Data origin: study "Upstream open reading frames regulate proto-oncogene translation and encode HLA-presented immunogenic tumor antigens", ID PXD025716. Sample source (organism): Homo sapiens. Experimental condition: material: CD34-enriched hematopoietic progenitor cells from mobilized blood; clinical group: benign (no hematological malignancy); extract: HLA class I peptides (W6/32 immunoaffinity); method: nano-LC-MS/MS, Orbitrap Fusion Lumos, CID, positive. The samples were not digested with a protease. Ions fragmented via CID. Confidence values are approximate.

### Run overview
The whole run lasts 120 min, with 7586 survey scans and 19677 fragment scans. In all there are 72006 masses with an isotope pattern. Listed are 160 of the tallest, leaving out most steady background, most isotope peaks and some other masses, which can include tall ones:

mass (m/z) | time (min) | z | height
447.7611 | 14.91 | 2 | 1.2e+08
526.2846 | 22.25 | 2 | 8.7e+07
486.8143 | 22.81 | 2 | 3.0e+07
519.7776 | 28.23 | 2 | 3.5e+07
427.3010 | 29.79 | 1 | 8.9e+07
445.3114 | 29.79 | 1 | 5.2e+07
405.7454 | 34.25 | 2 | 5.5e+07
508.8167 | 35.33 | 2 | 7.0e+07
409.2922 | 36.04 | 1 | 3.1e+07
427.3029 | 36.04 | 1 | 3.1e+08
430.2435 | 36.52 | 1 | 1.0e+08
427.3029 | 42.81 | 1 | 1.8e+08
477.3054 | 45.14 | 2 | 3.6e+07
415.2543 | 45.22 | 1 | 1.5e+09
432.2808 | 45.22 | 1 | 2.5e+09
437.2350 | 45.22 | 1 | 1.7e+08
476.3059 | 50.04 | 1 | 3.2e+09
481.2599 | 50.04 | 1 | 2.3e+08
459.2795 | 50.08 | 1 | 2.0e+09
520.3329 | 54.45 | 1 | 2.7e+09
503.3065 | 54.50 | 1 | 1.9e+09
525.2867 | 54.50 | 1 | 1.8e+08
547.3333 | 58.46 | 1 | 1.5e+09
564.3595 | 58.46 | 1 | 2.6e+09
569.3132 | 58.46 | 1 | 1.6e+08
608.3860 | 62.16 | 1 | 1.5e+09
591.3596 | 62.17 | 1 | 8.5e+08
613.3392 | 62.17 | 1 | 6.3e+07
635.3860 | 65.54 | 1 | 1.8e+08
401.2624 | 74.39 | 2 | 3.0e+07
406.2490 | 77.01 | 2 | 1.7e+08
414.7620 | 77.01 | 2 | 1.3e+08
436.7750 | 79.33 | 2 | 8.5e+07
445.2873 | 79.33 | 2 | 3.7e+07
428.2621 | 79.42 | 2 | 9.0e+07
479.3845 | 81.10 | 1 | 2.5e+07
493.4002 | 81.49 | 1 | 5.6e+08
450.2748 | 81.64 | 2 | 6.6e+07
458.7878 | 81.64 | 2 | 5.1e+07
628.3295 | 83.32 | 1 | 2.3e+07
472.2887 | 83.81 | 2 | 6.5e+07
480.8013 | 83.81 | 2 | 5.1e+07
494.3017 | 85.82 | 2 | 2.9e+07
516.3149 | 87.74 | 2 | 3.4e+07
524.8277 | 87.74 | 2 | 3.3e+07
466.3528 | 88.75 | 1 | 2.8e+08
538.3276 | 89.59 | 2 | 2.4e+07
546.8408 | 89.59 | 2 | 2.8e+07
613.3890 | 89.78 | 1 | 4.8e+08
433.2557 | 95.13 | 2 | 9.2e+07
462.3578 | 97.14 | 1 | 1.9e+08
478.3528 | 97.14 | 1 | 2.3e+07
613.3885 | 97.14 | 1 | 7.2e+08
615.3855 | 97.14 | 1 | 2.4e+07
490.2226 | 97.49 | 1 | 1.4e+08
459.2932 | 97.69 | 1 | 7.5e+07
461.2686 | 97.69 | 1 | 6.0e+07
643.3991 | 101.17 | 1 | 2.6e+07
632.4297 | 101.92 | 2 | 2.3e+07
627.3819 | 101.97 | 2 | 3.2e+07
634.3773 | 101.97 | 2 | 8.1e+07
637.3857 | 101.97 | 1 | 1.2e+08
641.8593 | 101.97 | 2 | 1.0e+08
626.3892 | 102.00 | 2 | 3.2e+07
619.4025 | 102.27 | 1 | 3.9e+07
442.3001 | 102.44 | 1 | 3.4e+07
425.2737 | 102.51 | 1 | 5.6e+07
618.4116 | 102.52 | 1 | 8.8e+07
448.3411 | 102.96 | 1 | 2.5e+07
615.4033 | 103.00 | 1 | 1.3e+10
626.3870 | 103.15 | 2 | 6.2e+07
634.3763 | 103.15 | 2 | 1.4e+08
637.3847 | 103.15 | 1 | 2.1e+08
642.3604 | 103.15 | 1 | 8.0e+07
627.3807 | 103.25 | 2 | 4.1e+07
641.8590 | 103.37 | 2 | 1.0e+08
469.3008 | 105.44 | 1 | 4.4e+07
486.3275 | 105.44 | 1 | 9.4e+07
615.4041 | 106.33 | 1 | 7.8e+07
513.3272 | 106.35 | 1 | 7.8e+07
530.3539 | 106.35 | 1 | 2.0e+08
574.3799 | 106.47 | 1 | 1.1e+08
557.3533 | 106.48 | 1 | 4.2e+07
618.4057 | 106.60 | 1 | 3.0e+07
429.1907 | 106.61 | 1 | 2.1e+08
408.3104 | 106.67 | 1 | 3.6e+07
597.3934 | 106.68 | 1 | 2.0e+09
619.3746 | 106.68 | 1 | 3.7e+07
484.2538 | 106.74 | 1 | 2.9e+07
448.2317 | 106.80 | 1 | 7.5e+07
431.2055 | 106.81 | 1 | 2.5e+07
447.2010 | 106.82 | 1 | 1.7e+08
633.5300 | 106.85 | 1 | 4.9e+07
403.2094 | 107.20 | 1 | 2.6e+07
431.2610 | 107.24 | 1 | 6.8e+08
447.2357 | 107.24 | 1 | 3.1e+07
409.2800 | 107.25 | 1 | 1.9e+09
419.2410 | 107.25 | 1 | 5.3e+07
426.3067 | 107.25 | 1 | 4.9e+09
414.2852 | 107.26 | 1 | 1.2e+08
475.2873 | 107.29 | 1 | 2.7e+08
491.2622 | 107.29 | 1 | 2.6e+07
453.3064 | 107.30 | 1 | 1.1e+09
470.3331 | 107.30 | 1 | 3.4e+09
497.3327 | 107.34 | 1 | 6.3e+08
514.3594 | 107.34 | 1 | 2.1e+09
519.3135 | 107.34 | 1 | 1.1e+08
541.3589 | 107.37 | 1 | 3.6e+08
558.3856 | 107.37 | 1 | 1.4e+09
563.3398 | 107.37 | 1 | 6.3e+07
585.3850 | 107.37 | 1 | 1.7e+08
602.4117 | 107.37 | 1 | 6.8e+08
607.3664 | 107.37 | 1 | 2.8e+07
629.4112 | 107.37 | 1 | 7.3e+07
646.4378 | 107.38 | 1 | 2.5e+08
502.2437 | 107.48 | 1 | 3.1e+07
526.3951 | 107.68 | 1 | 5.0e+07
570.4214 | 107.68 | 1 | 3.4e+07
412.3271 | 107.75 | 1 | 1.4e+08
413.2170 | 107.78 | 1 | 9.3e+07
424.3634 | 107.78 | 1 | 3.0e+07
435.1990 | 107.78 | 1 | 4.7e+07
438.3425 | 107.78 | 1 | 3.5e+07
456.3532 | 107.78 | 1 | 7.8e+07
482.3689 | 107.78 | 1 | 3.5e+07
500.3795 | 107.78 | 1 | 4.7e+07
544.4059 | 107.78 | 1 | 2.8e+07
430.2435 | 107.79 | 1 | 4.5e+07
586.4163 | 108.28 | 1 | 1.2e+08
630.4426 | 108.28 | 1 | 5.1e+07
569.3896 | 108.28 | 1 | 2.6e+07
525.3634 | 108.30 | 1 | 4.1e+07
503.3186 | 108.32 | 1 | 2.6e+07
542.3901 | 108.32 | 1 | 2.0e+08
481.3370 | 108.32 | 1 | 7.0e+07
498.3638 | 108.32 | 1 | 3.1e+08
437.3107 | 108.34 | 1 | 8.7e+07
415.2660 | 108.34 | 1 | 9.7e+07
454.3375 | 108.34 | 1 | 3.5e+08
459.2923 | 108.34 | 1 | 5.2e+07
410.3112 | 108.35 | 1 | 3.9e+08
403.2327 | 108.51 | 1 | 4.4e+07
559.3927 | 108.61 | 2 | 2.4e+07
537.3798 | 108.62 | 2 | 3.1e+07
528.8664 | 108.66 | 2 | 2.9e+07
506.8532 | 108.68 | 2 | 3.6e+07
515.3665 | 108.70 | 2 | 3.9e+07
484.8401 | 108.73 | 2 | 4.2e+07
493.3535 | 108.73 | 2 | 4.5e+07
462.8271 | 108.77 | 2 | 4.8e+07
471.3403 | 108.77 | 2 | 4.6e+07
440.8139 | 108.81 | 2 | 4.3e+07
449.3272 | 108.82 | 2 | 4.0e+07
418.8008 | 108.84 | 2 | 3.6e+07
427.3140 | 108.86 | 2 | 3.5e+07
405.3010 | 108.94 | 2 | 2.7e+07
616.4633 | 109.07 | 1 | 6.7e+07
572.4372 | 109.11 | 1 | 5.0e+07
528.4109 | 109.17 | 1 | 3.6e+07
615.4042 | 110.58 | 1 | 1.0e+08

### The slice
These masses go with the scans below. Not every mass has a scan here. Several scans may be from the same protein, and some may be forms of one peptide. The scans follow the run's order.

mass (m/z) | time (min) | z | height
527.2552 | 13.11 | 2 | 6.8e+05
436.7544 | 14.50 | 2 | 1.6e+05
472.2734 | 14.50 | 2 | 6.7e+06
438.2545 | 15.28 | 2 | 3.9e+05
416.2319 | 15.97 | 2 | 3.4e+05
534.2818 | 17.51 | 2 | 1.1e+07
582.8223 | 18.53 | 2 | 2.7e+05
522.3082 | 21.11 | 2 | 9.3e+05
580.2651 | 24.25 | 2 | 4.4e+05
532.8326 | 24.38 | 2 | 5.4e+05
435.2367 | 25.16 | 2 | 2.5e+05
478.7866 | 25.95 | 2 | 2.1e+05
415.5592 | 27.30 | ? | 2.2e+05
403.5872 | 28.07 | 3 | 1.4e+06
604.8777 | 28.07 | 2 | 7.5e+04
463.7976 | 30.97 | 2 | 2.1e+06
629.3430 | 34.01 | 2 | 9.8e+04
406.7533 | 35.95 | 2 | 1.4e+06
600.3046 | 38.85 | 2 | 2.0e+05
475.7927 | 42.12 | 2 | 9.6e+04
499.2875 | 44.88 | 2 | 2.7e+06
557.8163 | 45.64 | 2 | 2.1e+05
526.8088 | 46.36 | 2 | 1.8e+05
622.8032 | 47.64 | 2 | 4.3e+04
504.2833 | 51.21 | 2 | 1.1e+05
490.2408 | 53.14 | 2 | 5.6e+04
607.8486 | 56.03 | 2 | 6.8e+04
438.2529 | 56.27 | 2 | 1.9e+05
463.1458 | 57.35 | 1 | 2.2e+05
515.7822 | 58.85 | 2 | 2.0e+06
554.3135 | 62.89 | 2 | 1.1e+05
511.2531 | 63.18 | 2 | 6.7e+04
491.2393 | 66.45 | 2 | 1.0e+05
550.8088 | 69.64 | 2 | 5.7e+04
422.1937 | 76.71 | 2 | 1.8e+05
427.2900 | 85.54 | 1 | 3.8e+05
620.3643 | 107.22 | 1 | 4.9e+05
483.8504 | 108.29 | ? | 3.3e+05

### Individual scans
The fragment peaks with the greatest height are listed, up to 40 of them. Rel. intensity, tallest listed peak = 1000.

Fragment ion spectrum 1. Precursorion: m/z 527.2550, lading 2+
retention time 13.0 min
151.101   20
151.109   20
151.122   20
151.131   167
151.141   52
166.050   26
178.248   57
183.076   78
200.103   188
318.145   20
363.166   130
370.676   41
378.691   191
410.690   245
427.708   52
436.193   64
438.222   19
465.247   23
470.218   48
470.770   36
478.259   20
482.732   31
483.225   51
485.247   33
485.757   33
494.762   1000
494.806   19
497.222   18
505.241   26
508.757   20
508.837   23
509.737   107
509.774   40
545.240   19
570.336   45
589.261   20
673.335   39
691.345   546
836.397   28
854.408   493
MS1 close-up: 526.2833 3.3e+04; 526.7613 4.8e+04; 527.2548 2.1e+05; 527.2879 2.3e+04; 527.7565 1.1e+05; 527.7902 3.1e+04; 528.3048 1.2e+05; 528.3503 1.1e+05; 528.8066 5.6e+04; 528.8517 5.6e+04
What it could be: {"AQYPESCKK": "90%"}
Matched peaks: b2-NH3 183.076, b2 200.103, b3 363.166, y7 2+ 427.708, y4 465.247, y8-H2O 2+ 482.732, y8-NH3 2+ 483.225, int PESCK 545.240, b5 589.261, y6-H2O 673.335, y6 691.345, y7-H2O 836.397, y7 854.408

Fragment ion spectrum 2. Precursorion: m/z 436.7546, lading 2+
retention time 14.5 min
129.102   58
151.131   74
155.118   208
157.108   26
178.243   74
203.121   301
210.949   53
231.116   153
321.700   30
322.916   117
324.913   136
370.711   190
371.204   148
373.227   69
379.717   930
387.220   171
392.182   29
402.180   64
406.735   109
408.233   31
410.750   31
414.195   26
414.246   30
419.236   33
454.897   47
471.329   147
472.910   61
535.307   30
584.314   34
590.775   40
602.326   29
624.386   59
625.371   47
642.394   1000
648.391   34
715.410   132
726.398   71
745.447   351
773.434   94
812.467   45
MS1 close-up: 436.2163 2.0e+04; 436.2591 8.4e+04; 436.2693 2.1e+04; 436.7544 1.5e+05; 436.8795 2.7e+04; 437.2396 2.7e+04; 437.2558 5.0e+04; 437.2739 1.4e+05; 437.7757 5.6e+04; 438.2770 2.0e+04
What it could be: {"VMGNPKVK": "99%"}
Matched peaks: y1-H2O 129.102, a2 203.121, b2 231.116, y6 2+ 321.700, y7 2+ 387.220, b4 402.180, y4 471.329, y6-NH3 625.371, y6 642.394, b7 726.398, y7 773.434

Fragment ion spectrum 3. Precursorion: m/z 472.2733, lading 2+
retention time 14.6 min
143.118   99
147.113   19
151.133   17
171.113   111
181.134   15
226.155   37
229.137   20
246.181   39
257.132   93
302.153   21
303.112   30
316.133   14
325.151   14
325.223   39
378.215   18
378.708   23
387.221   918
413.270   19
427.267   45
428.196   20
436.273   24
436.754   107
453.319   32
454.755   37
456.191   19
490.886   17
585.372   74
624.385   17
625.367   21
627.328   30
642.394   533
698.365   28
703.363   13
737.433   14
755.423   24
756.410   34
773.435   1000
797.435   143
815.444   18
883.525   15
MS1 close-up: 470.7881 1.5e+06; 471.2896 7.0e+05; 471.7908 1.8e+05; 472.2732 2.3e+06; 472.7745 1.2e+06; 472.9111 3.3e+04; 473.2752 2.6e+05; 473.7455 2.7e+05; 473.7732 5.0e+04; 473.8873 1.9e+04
Relative to scan 2, this peptide measures about 71.04 Da heavier. Shared peaks include that scan's y6, y7 and y7 2+. Shifted by that mass: scan 2's b2 to 302.153 (b3 here), b7 to 797.435 (b8 here).
What it could be: {"AVMGNPKVK": "99%"}
Matched peaks: a2 143.118, y1 147.113, b2 171.113, int PK 226.155, y2 246.181, b3 302.153, int MGN 303.112, int PKV 325.223, y7-NH3 2+ 378.708, y7 2+ 387.221, y8 2+ 436.754, y4-H2O 453.319, b5-NH3 456.191, y5 585.372, y6-NH3 625.367, y6 642.394, b7 698.365, y7-NH3 756.410, y7 773.435, b8 797.435

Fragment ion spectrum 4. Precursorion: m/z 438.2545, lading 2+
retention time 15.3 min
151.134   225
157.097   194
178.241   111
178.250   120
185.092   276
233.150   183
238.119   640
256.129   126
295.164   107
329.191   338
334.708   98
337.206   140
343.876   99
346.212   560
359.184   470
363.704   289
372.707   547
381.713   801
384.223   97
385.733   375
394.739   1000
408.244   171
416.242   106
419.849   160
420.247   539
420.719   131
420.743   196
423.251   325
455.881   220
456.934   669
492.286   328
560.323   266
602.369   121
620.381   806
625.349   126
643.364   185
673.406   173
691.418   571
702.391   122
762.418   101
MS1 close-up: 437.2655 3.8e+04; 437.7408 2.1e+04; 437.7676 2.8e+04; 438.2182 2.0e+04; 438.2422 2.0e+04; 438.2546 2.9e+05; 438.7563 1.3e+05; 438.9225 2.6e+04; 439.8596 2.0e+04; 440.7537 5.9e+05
What it could be: {"SPAKKMTL": "99%"}
Matched peaks: a2 157.097, b2 185.092, y2 233.150, b3-H2O 238.119, b3 256.129, y6-H2O 2+ 337.206, y6 2+ 346.212, b7-H2O 2+ 363.704, b7 2+ 372.707, b4 384.223, y7-H2O 2+ 385.733, y7 2+ 394.739, y4 492.286, y5-H2O 602.369, y5 620.381, b6-H2O 625.349, b6 643.364, y6-H2O 673.406, y6 691.418

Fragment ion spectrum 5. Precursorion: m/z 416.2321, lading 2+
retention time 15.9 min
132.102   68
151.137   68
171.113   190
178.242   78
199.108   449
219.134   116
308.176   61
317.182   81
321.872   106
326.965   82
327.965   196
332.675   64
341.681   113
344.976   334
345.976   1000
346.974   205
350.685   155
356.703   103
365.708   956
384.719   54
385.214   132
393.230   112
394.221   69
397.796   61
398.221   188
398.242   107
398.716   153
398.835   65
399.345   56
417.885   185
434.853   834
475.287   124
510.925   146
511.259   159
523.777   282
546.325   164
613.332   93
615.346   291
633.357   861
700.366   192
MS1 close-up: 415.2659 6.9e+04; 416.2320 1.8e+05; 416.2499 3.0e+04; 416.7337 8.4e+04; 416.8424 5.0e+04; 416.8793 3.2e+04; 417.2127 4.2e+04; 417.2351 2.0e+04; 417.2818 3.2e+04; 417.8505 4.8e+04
What it could be: {"TPSAKQSL": "99%"}
Matched peaks: y1 132.102, a2 171.113, b2 199.108, y2 219.134, y6-H2O 2+ 308.176, y6 2+ 317.182, b7-H2O 2+ 341.681, b7 2+ 350.685, y7-H2O 2+ 356.703, y7 2+ 365.708, y4 475.287, y5 546.325, b6 613.332, y6-H2O 615.346, y6 633.357, b7 700.366

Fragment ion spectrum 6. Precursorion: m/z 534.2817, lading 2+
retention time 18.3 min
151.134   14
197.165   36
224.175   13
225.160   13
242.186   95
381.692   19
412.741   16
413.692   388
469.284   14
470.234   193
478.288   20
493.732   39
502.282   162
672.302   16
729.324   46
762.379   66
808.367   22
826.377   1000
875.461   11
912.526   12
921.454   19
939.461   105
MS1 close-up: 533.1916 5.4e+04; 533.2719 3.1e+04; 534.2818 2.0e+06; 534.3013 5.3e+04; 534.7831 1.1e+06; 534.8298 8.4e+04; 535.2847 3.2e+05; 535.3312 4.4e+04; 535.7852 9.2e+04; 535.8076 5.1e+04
What it could be: {"KLPGGSYM(ox)AK": "98%"}
Matched peaks: b2-H2O 224.175, b2-NH3 225.160, b2 242.186, y8-CH4SO 2+ 381.692, y8 2+ 413.692, y9 2+ 470.234, prec-CH4SO 2+ 502.282, y6 672.302, y7 729.324, y8-CH4SO 762.379, y8-H2O 808.367, y8 826.377, y9-CH4SO 875.461, b9 921.454, y9 939.461

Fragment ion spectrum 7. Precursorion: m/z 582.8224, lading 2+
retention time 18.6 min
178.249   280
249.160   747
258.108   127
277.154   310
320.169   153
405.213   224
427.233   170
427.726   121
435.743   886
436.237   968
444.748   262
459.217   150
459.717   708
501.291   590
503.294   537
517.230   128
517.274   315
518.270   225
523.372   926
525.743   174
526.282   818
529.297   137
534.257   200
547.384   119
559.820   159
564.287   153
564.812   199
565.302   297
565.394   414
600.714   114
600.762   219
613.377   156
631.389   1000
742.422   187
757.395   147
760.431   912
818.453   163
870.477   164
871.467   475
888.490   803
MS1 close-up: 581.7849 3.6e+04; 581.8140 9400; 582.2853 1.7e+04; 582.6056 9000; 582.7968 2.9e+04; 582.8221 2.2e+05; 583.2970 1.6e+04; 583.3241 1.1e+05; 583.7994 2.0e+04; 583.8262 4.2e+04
What it could be: {"YLQEKRNTL": "99%"}
Matched peaks: a2 249.160, int QE 258.108, b2 277.154, b3 405.213, y7-H2O 2+ 435.743, y7-NH3 2+ 436.237, y7 2+ 444.748, y8 2+ 501.291, y4 503.294, b4-NH3 517.230, b8 2+ 517.274, b4 534.257, y5-H2O 613.377, y5 631.389, y6-H2O 742.422, y6 760.431, b6 818.453, y7-H2O 870.477, y7-NH3 871.467, y7 888.490

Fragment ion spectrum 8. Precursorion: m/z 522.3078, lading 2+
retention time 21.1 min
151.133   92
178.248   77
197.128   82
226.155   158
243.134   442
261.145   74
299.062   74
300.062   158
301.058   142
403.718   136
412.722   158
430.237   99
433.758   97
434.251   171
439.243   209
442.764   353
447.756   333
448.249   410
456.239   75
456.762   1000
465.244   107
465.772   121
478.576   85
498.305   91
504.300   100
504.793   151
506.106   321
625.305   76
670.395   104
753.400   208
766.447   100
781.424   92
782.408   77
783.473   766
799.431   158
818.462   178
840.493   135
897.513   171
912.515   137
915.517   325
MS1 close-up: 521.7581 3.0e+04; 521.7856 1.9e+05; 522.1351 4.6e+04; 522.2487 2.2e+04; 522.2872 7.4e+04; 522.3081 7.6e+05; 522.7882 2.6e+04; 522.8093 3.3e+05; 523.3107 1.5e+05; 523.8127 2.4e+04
What it could be: {"KPKTTNIEL": "99%"}
Matched peaks: b2 226.155, y2-H2O 243.134, y2 261.145, b8-H2O 2+ 447.756, b8-NH3 2+ 448.249, b8 2+ 456.762, b6 670.395, b7-NH3 766.447, b7 783.473, y7 818.462, y8-H2O 897.513, b8 912.515, y8 915.517

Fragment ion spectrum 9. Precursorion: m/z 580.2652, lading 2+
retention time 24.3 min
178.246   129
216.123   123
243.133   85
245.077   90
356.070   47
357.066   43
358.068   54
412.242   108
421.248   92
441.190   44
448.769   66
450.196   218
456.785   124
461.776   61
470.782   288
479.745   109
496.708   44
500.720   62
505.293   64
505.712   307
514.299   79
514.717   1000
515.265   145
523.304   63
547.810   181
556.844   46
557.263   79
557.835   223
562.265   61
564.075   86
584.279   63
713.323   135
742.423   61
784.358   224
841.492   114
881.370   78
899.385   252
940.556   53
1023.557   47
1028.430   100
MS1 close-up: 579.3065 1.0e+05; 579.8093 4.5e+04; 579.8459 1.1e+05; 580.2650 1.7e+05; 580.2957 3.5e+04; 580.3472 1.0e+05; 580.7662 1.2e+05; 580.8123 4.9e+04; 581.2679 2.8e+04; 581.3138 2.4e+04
What it could be: {"GPRSADEADEL": "99%"}
Matched peaks: y2-H2O 243.133, int DE 245.077, b9-H2O 2+ 441.190, b9 2+ 450.196, b10-H2O 2+ 505.712, b10 2+ 514.717, b6 584.279, b7 713.323, b8 784.358, b9-H2O 881.370, b9 899.385, b10 1028.430

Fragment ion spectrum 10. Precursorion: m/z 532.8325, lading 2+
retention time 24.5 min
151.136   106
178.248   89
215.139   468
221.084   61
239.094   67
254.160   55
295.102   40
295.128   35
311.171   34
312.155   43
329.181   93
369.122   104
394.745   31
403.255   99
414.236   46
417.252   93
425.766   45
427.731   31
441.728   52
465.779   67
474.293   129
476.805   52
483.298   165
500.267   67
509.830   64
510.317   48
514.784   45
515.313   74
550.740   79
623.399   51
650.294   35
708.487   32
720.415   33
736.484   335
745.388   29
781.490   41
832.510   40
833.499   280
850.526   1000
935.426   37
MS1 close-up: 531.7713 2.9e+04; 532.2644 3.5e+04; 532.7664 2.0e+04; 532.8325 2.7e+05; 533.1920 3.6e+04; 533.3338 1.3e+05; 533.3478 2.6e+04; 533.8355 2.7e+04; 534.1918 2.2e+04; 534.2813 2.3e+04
What it could be: {"RPQKLINPV": "99%"}
Matched peaks: y2 215.139, b2 254.160, y3-H2O 311.171, y3-NH3 312.155, y3 329.181, b7-NH3 2+ 417.252, b7 2+ 425.766, b8-NH3 2+ 465.779, b8 2+ 474.293, b4 510.317, b5 623.399, a6 708.487, b6 736.484, b7-H2O 832.510, b7-NH3 833.499, b7 850.526

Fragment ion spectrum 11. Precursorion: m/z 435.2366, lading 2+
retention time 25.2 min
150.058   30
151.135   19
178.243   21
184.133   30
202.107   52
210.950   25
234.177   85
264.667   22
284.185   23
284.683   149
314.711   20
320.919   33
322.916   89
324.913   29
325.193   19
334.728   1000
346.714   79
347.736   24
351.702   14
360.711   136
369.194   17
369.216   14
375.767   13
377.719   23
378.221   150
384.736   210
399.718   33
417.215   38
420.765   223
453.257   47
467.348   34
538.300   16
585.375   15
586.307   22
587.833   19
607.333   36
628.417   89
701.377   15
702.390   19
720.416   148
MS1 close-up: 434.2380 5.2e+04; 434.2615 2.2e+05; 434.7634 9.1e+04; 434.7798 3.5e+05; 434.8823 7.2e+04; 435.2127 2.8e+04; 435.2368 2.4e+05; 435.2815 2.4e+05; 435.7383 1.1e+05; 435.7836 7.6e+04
What it could be: {"APRQPGLM": "99%"}
Matched peaks: y1 150.058, b7-H2O 2+ 351.702, b7 2+ 360.711, y7 2+ 399.718, y4 417.215, b4 453.257, b6 607.333, y6 701.377, b7 720.416

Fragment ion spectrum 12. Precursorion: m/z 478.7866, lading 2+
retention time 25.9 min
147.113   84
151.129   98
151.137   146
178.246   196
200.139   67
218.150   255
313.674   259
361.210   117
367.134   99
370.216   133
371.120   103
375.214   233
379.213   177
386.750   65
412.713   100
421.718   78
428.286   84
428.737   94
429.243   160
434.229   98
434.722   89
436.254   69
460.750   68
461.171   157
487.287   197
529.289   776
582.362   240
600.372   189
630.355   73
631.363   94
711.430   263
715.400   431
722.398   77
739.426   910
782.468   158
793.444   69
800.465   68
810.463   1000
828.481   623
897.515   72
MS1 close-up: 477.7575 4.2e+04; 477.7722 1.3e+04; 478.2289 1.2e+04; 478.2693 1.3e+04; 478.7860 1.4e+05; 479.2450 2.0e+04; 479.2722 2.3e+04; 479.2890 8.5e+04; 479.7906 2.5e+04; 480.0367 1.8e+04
What it could be: {"RAFPGPLAK": "99%"}
Matched peaks: y1 147.113, y2-H2O 200.139, y2 218.150, b6 2+ 313.674, b7-H2O 2+ 361.210, b7 2+ 370.216, b3 375.214, y4 428.286, int PGPLA 436.254, b5 529.289, y6 582.362, a7 711.430, b7-NH3 722.398, b7 739.426, a8 782.468, y8 800.465, b8 810.463

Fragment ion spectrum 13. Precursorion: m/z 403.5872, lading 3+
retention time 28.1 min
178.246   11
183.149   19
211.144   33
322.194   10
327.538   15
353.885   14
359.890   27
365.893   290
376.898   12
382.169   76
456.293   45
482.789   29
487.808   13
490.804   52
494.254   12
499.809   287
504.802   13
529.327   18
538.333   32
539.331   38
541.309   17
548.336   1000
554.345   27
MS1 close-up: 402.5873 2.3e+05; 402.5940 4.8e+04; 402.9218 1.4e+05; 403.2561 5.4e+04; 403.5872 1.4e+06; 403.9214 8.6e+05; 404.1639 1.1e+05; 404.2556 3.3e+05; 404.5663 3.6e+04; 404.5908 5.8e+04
What it could be: {"LPSPLRREKL": "90%"}
Matched peaks: a2 183.149, b2 211.144, y9 3+ 365.893, y7 2+ 456.293, y8-H2O 2+ 490.804, y8 2+ 499.809, b9 2+ 539.331, y9 2+ 548.336

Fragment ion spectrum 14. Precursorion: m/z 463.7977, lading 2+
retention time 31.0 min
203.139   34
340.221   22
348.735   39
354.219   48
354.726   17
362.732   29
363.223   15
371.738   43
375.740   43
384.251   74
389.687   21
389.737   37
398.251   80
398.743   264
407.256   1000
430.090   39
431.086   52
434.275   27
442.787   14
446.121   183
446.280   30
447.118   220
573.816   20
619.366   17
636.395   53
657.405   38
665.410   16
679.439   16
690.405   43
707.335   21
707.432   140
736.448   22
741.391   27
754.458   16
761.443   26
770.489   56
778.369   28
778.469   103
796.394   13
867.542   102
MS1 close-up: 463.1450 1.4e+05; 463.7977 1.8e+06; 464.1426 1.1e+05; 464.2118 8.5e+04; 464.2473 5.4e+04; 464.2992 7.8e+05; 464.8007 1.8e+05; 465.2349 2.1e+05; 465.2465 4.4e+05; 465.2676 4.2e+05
What it could be: not identified

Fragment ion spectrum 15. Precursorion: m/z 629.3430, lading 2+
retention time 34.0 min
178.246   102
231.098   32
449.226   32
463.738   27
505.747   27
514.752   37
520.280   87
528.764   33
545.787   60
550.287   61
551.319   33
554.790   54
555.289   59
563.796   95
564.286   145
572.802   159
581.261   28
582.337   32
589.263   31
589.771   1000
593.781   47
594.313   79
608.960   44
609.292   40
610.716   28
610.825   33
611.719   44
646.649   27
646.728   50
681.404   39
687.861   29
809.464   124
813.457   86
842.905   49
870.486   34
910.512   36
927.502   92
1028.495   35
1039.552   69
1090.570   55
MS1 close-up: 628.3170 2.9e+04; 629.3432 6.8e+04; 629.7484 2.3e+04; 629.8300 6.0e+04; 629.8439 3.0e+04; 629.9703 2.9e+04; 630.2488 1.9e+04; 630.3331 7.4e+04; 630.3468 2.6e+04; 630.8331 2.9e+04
What it could be: {"LPQSRVQTESL": "99%"}
Matched peaks: y4 449.226, b9 2+ 520.280, b10-H2O 2+ 554.790, b10-NH3 2+ 555.289, b10 2+ 563.796, y10-NH3 2+ 564.286, y10 2+ 572.802, b5 582.337, b6 681.404, b7 809.464, b8 910.512, b9 1039.552

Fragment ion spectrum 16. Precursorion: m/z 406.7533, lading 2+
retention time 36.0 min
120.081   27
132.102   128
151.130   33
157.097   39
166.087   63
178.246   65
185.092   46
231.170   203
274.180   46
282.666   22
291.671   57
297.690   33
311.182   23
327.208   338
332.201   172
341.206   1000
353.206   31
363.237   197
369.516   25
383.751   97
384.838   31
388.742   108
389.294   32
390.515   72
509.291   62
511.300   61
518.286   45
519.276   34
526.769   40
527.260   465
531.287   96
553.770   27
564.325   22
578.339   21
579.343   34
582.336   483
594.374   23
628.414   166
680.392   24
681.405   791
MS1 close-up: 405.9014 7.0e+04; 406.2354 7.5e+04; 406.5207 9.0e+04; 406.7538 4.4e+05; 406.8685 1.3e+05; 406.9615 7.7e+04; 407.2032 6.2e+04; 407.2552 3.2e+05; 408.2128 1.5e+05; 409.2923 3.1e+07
What it could be: {"SPGRLAVL": "99%"}
Matched peaks: y1 132.102, a2 157.097, b2 185.092, y2 231.170, b6-H2O 2+ 282.666, b6 2+ 291.671, int PGR 311.182, b7-H2O 2+ 332.201, b7 2+ 341.206, y7 2+ 363.237, b5 511.300, b6-H2O 564.325, b6 582.336, int PGRLAV 594.374, y6 628.414, b7 681.405

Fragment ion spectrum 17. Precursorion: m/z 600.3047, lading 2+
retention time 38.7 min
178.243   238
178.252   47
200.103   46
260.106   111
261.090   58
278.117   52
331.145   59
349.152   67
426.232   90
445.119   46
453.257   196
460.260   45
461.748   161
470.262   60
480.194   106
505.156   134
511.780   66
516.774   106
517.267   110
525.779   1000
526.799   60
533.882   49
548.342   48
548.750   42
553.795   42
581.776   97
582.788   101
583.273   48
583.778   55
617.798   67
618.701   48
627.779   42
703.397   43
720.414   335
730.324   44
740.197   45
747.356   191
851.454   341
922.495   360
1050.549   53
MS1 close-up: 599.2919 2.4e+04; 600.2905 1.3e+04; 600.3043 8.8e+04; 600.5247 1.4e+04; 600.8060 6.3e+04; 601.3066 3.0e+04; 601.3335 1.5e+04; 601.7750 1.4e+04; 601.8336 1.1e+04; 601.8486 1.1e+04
Relative to scan 11, the neutral mass is about 330.14 Da heavier. Recurring here: that scan's b4 and b7. Moved by the same mass, divided by the ion's charge: that scan's b7 2+ to 525.779 (b10 2+ here), y1 to 480.194 (y4 here), y4 to 747.356 (y7 here).
What it could be: {"APRQPGLMAQM": "99%"}
Matched peaks: int AQ 200.103, y2-H2O 260.106, y2-NH3 261.090, y2 278.117, y3-H2O 331.145, y3 349.152, b8 2+ 426.232, b4 453.257, b9 2+ 461.748, y4 480.194, b10-H2O 2+ 516.774, b10-NH3 2+ 517.267, b10 2+ 525.779, b7 720.414, y7-NH3 730.324, y7 747.356, b8 851.454, b9 922.495, b10 1050.549

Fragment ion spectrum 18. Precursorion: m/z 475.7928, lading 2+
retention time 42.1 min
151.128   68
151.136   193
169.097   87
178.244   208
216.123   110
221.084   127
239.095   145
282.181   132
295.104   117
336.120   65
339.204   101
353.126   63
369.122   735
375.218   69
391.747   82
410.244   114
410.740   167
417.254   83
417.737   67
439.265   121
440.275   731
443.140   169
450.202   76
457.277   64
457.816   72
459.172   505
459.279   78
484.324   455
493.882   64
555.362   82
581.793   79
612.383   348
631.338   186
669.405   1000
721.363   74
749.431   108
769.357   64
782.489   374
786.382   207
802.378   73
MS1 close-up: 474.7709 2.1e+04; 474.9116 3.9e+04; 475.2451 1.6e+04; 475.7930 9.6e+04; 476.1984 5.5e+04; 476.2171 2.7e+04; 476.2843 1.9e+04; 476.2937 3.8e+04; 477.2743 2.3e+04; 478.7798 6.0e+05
What it could be: {"APLGGAPRLV": "99%"}
Matched peaks: b2 169.097, b3 282.181, b4 339.204, y8 2+ 391.747, b9 2+ 417.254, y9 2+ 440.275, y4 484.324, y5 555.362, y6 612.383, y7 669.405, y8 782.489

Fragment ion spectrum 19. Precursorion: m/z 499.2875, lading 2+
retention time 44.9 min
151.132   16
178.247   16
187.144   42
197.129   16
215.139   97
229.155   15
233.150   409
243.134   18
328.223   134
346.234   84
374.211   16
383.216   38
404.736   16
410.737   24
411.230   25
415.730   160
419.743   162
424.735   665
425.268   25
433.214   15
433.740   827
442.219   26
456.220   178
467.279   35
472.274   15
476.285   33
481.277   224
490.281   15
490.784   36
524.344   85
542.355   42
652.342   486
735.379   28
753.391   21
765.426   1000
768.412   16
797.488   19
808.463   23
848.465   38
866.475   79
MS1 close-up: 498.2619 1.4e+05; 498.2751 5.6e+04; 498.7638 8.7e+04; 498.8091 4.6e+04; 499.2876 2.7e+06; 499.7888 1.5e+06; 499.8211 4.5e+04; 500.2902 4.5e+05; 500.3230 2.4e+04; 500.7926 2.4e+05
What it could be: {"SPRDPVLTL": "99%"}
Matched peaks: int PV 197.129, y2-H2O 215.139, y2 233.150, y3-H2O 328.223, y3 346.234, b7-H2O 2+ 374.211, b7 2+ 383.216, b8-H2O 2+ 424.735, b8 2+ 433.740, b4 456.220, prec-H2O 2+ 490.281, y5-H2O 524.344, y5 542.355, b6 652.342, b7 765.426, b8-H2O 848.465, b8 866.475

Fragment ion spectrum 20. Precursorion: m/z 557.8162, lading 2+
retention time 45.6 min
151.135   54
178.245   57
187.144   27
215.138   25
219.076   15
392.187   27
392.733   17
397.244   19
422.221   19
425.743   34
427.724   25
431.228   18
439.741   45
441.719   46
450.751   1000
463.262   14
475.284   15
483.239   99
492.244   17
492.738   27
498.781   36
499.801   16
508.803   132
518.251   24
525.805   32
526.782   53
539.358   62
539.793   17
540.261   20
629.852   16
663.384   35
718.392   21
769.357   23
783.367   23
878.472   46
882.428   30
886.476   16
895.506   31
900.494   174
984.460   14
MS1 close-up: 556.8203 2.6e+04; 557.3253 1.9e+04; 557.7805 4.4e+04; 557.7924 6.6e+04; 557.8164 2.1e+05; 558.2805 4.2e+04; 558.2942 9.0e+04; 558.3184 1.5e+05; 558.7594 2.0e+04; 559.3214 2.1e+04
What it could be: {"TLPSYRPAPL": "90%"}
Matched peaks: a2 187.144, b2 215.138, y4 397.244, y8 2+ 450.751, y9-NH3 2+ 498.781, b6 718.392, b8 886.476, y8 900.494

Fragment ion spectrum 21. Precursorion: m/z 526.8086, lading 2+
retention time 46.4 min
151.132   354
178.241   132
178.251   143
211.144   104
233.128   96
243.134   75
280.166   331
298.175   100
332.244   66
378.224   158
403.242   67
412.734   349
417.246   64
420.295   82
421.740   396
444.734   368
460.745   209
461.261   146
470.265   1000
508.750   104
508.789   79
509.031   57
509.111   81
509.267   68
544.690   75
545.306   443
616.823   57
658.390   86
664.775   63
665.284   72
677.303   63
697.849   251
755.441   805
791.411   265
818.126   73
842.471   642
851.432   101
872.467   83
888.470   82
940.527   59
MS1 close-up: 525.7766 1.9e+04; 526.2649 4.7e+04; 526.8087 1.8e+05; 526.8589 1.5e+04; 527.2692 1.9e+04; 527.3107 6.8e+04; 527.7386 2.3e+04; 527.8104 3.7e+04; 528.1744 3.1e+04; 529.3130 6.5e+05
What it could be: {"LPSPLQREL": "99%"}
Matched peaks: b2 211.144, y2-H2O 243.134, b3-H2O 280.166, b3 298.175, y6 2+ 378.224, y7-H2O 2+ 412.734, y3 417.246, y7 2+ 421.740, b8 2+ 461.261, y8 2+ 470.265, y4 545.306, y5 658.390, y6 755.441, y7 842.471

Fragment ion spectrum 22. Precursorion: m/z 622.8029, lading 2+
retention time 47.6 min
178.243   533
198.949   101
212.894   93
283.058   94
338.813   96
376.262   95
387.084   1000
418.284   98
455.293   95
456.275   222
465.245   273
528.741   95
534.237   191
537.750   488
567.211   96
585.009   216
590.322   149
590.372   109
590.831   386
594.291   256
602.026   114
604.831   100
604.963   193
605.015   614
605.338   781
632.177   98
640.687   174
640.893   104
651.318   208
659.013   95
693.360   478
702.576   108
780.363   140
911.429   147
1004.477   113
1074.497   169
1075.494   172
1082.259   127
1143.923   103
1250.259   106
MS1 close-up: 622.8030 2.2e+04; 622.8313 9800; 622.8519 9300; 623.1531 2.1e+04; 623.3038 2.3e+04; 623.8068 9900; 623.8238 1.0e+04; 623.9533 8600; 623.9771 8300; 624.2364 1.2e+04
What it could be: {"AVYSMVEFNGK": "99%"}
Matched peaks: y4 465.245, y9-H2O 2+ 528.741, b5-H2O 534.237, y9 2+ 537.750, y5 594.291, b6 651.318, y6 693.360, b7 780.363, y8 911.429, y9 1074.497, y9 M+1 1075.494

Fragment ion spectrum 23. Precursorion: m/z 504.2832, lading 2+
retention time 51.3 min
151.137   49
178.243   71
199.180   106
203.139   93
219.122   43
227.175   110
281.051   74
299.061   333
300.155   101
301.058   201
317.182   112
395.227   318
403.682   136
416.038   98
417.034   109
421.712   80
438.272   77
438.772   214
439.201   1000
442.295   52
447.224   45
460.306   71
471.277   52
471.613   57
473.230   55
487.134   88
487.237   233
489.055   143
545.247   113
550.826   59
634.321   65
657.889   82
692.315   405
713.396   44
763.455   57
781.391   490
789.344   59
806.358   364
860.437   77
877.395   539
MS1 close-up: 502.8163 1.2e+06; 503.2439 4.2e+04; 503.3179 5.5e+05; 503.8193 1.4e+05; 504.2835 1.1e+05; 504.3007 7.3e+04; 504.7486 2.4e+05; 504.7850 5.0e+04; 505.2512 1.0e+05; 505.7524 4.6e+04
What it could be: {"LLFSATMPK": "65%", "LLFGMGLSGI": "10%"}
Matched peaks, taking the likeliest candidate: a2 199.180, b2 227.175, y6 634.321, y7 781.391

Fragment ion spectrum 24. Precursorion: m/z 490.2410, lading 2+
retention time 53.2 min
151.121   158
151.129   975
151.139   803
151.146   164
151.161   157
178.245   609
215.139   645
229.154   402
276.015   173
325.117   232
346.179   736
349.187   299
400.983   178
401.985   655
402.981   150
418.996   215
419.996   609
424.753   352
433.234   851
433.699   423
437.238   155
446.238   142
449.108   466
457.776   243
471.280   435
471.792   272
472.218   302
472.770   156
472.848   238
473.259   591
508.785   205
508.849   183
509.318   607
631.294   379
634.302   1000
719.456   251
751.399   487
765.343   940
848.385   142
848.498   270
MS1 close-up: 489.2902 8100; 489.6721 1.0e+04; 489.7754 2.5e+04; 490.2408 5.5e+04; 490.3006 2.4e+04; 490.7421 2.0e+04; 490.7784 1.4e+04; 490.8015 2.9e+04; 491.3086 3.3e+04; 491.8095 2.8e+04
What it could be: {"GPPPPGMMPV": "90%"}
Matched peaks: y2 215.139, y3 346.179, b4 349.187, b5 446.238, y6 631.294, b7 634.302, b8 765.343
Probably mixed in: RPAAIPIEI, charge 2, m/z 490.30; its peaks: y4 471.280, b5 509.318, b7 719.456, b8 848.498

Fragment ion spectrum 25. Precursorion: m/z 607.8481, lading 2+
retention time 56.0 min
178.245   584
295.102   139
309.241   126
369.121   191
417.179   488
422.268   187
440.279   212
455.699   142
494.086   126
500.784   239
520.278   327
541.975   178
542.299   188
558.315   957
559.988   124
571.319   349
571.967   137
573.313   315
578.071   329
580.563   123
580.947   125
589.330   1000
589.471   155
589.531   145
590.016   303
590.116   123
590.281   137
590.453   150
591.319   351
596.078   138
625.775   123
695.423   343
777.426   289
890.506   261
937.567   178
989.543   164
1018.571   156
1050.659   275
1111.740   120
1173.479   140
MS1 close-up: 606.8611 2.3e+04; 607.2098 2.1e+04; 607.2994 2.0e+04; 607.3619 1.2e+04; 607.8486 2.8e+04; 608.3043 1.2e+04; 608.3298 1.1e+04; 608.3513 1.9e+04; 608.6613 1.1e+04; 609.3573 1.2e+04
What it could be: {"VPQLTRPGSFL": "99%"}
Matched peaks: y9-H2O 2+ 500.784, y5 520.278, b10 2+ 542.299, y10 2+ 558.315, b6 695.423, y7 777.426, y8 890.506, y9 1018.571

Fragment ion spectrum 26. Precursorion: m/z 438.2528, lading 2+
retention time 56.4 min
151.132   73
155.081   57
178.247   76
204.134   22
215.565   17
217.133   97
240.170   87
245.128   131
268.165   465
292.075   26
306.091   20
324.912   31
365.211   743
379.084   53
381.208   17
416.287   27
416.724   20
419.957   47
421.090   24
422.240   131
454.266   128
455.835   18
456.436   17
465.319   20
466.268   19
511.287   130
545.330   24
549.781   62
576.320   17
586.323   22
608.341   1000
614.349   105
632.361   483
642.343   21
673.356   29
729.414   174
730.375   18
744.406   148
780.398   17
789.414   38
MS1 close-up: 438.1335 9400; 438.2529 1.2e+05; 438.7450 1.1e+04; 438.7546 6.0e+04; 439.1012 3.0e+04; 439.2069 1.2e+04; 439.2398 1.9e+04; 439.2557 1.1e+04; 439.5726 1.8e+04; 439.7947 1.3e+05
What it could be: {"GPLPGPPGAL": "65%", "GPLPGPGPAL": "25%"}
Matched peaks, taking the likeliest candidate: b2 155.081, a3 240.170, b3 268.165, b5 422.240, y5 454.266, y6 511.287, y7 608.341, b9 744.406

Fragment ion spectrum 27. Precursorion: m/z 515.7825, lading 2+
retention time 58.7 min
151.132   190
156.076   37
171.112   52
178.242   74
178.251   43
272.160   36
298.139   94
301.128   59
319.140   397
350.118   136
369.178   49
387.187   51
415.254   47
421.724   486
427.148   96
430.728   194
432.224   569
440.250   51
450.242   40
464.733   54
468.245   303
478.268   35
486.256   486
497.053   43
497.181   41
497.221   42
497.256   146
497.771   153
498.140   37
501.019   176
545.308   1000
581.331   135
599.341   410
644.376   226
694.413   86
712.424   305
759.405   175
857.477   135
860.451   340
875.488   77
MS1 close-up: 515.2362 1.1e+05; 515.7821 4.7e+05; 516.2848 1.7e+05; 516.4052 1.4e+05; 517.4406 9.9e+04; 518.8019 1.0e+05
What it could be: {"GLTDVILYH": "99%"}
Matched peaks: y1 156.076, b2 171.112, b3 272.160, y2-H2O 301.128, y2 319.140, b4-H2O 369.178, b4 387.187, y7-H2O 2+ 421.724, y7 2+ 430.728, y3 432.224, b5-H2O 468.245, y8-H2O 2+ 478.268, b5 486.256, y4 545.308, b6-H2O 581.331, b6 599.341, y5 644.376, b7-H2O 694.413, b7 712.424, y6 759.405, b8-H2O 857.477, y7 860.451, b8 875.488

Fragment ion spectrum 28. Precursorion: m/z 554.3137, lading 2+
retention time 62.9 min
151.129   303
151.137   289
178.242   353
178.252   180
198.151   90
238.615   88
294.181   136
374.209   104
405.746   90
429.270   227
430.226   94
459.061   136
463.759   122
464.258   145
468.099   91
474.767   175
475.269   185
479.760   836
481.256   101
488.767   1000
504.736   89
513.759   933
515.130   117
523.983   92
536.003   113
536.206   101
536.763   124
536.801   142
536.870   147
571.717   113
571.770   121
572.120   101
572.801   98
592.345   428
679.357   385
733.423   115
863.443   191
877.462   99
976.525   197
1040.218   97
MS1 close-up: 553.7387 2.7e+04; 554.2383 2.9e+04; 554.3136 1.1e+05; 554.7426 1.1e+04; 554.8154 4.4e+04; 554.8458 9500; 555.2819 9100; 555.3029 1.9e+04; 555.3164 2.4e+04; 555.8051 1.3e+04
What it could be: {"VPHFPTPSIL": "90%"}
Matched peaks: y4 429.270, b9-H2O 2+ 479.760, b4 481.256, b9 2+ 488.767, b6 679.357, b8 863.443, b9 976.525

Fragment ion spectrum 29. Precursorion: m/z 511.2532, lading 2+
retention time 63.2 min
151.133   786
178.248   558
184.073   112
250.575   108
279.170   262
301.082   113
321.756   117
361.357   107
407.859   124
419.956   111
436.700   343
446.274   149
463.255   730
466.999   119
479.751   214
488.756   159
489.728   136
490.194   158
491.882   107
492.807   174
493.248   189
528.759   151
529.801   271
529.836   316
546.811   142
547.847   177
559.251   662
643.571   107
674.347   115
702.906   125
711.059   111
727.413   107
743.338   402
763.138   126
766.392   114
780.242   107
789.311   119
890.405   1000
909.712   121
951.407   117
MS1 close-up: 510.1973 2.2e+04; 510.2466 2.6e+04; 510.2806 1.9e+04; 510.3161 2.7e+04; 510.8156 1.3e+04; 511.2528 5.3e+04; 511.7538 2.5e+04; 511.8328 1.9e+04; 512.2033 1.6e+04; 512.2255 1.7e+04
What it could be: {"SPYPNPSFL": "95%"}
Matched peaks: y2 279.170, y4 463.255, b5 559.251, y6 674.347, b7 743.338, b8 890.405

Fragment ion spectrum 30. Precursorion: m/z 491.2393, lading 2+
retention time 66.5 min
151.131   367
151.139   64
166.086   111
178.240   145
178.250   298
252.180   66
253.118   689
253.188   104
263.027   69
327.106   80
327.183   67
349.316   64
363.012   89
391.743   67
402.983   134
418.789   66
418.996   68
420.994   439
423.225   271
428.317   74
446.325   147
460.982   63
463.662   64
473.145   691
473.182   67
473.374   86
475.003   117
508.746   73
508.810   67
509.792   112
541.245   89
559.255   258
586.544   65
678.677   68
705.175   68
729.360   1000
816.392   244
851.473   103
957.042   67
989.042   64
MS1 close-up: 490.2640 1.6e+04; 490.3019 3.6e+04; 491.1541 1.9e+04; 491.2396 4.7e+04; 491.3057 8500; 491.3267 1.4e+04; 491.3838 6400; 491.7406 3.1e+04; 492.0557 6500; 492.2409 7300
What it could be: {"NPM(ox)SIGISF": "90%"}
Matched peaks: y1 166.086, y2 253.118, y4 423.225, b5-H2O 541.245, b5 559.255, b7 729.360, b8 816.392

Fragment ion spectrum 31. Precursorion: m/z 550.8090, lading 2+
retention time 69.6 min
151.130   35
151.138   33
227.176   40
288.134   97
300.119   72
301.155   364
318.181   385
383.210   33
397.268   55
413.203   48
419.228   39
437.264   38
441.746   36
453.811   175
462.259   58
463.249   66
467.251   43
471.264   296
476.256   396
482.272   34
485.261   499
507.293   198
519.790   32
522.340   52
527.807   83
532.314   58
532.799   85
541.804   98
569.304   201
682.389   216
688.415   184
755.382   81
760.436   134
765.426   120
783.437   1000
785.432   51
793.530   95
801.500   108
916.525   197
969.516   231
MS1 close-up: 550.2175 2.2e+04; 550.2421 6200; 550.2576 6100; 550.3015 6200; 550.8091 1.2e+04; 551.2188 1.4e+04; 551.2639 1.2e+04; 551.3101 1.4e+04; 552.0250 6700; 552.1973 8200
What it could be: {"SPDLRLTWL": "99%"}
Matched peaks: int TW 288.134, b3 300.119, y2 318.181, b4 413.203, y3 419.228, b8-H2O 2+ 476.256, int PDLR 482.272, b8 2+ 485.261, y8 2+ 507.293, y4 532.314, prec-H2O 2+ 541.804, b5 569.304, b6 682.389, y5 688.415, b7-H2O 765.426, b7 783.437, y6 801.500, y7 916.525, b8 969.516

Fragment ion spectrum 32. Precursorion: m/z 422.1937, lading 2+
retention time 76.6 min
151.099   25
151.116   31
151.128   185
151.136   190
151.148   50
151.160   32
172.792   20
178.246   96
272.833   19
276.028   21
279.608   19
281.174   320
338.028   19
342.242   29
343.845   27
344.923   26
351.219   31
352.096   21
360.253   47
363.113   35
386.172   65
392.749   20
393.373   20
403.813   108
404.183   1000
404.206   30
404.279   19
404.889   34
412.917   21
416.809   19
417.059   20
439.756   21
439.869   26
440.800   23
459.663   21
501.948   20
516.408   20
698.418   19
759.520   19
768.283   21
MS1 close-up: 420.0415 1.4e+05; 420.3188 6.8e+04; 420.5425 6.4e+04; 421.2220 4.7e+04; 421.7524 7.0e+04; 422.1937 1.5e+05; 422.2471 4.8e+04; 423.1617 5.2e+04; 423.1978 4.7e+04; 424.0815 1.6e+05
What it could be: no confident match

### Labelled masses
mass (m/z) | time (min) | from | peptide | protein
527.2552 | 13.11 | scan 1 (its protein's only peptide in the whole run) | AQYPESCKK | ZSCAN18 (rests on one peptide)
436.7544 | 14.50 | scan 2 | VMGNPKVK | HBB (or a close relative)
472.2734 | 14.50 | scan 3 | AVMGNPKVK | HBB (or a close relative)
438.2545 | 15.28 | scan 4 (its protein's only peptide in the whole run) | SPAKKMTL | FOXJ2 (rests on one peptide)
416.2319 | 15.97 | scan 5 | TPSAKQSL | POLR2E
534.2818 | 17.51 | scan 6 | KLPGGSYM(ox)AK | HLA-DRB5
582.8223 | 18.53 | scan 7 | YLQEKRNTL | HEATR5B
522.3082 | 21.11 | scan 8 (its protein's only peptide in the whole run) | KPKTTNIEL | RBBP5 (rests on one peptide)
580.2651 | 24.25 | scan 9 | GPRSADEADEL | BAHD1
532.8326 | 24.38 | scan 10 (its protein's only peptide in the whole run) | RPQKLINPV | FAM107B (rests on one peptide)
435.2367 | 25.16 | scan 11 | APRQPGLM | CHCHD2 (or a close relative)
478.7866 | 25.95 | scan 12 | RAFPGPLAK | SEC16A
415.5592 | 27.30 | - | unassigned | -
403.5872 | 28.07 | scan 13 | LPSPLRREKL | PPP4R3A
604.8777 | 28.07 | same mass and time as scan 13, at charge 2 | LPSPLRREKL | PPP4R3A
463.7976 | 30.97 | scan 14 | unassigned | -
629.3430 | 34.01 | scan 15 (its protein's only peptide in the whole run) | LPQSRVQTESL | MSH3 (rests on one peptide)
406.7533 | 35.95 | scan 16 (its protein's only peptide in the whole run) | SPGRLAVL | HERC5 (rests on one peptide)
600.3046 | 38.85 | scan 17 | APRQPGLMAQM | CHCHD2 (or a close relative)
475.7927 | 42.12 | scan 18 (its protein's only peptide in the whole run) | APLGGAPRLV | PMVK (rests on one peptide)
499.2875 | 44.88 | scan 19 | SPRDPVLTL | ANKLE2
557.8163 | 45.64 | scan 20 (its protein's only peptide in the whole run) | TLPSYRPAPL | RAB11FIP1 (rests on one peptide)
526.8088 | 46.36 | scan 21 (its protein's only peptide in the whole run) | LPSPLQREL | PRKG2 (rests on one peptide)
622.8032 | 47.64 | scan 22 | AVYSMVEFNGK | DDB1
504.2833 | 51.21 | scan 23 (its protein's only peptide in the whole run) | LLFSATMPK (uncertain) | DDX41, if the peptide is right (rests on one peptide)
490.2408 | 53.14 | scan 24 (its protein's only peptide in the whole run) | GPPPPGMMPV | SNRPC (rests on one peptide)
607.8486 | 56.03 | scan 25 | VPQLTRPGSFL | DOCK7
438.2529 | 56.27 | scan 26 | GPLPGPPGAL (uncertain) | -
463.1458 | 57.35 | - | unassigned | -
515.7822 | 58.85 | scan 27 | GLTDVILYH | SYNCRIP
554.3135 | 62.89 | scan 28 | VPHFPTPSIL | SEC16A
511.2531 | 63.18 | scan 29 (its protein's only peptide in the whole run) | SPYPNPSFL | NUP155 (rests on one peptide)
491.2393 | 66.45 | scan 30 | NPM(ox)SIGISF | PGLYRP1
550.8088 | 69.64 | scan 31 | SPDLRLTWL | DOCK7 (or a close relative)
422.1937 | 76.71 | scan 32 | unassigned | -
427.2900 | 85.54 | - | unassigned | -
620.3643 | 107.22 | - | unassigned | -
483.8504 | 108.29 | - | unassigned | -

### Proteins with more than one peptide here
- Scans 2 and 3: 2 peptides of Hemoglobin subunit beta (HBB, P68871). These scans cover residues 54-62 of its 147 residues. Each could also come from a close relative.
- Scans 11 and 17: 2 peptides of Coiled-coil-helix-coiled-coil-helix domain-containing protein 2 (CHCHD2, Q9Y6H1). These scans cover residues 49-59 of its 151 residues. Each could also come from a close relative.
- Scans 12 and 28: 2 peptides of Protein transport protein Sec16A (SEC16A, O15027). These scans cover residues 247-256 and 1495-1503 of its 2357 residues.
- Scans 25 and 31: 2 peptides of Dedicator of cytokinesis protein 7 (DOCK7, Q96N67). These scans cover residues 1298-1308 and 1683-1691 of its 2140 residues. 1 of the peptides could also come from a close relative.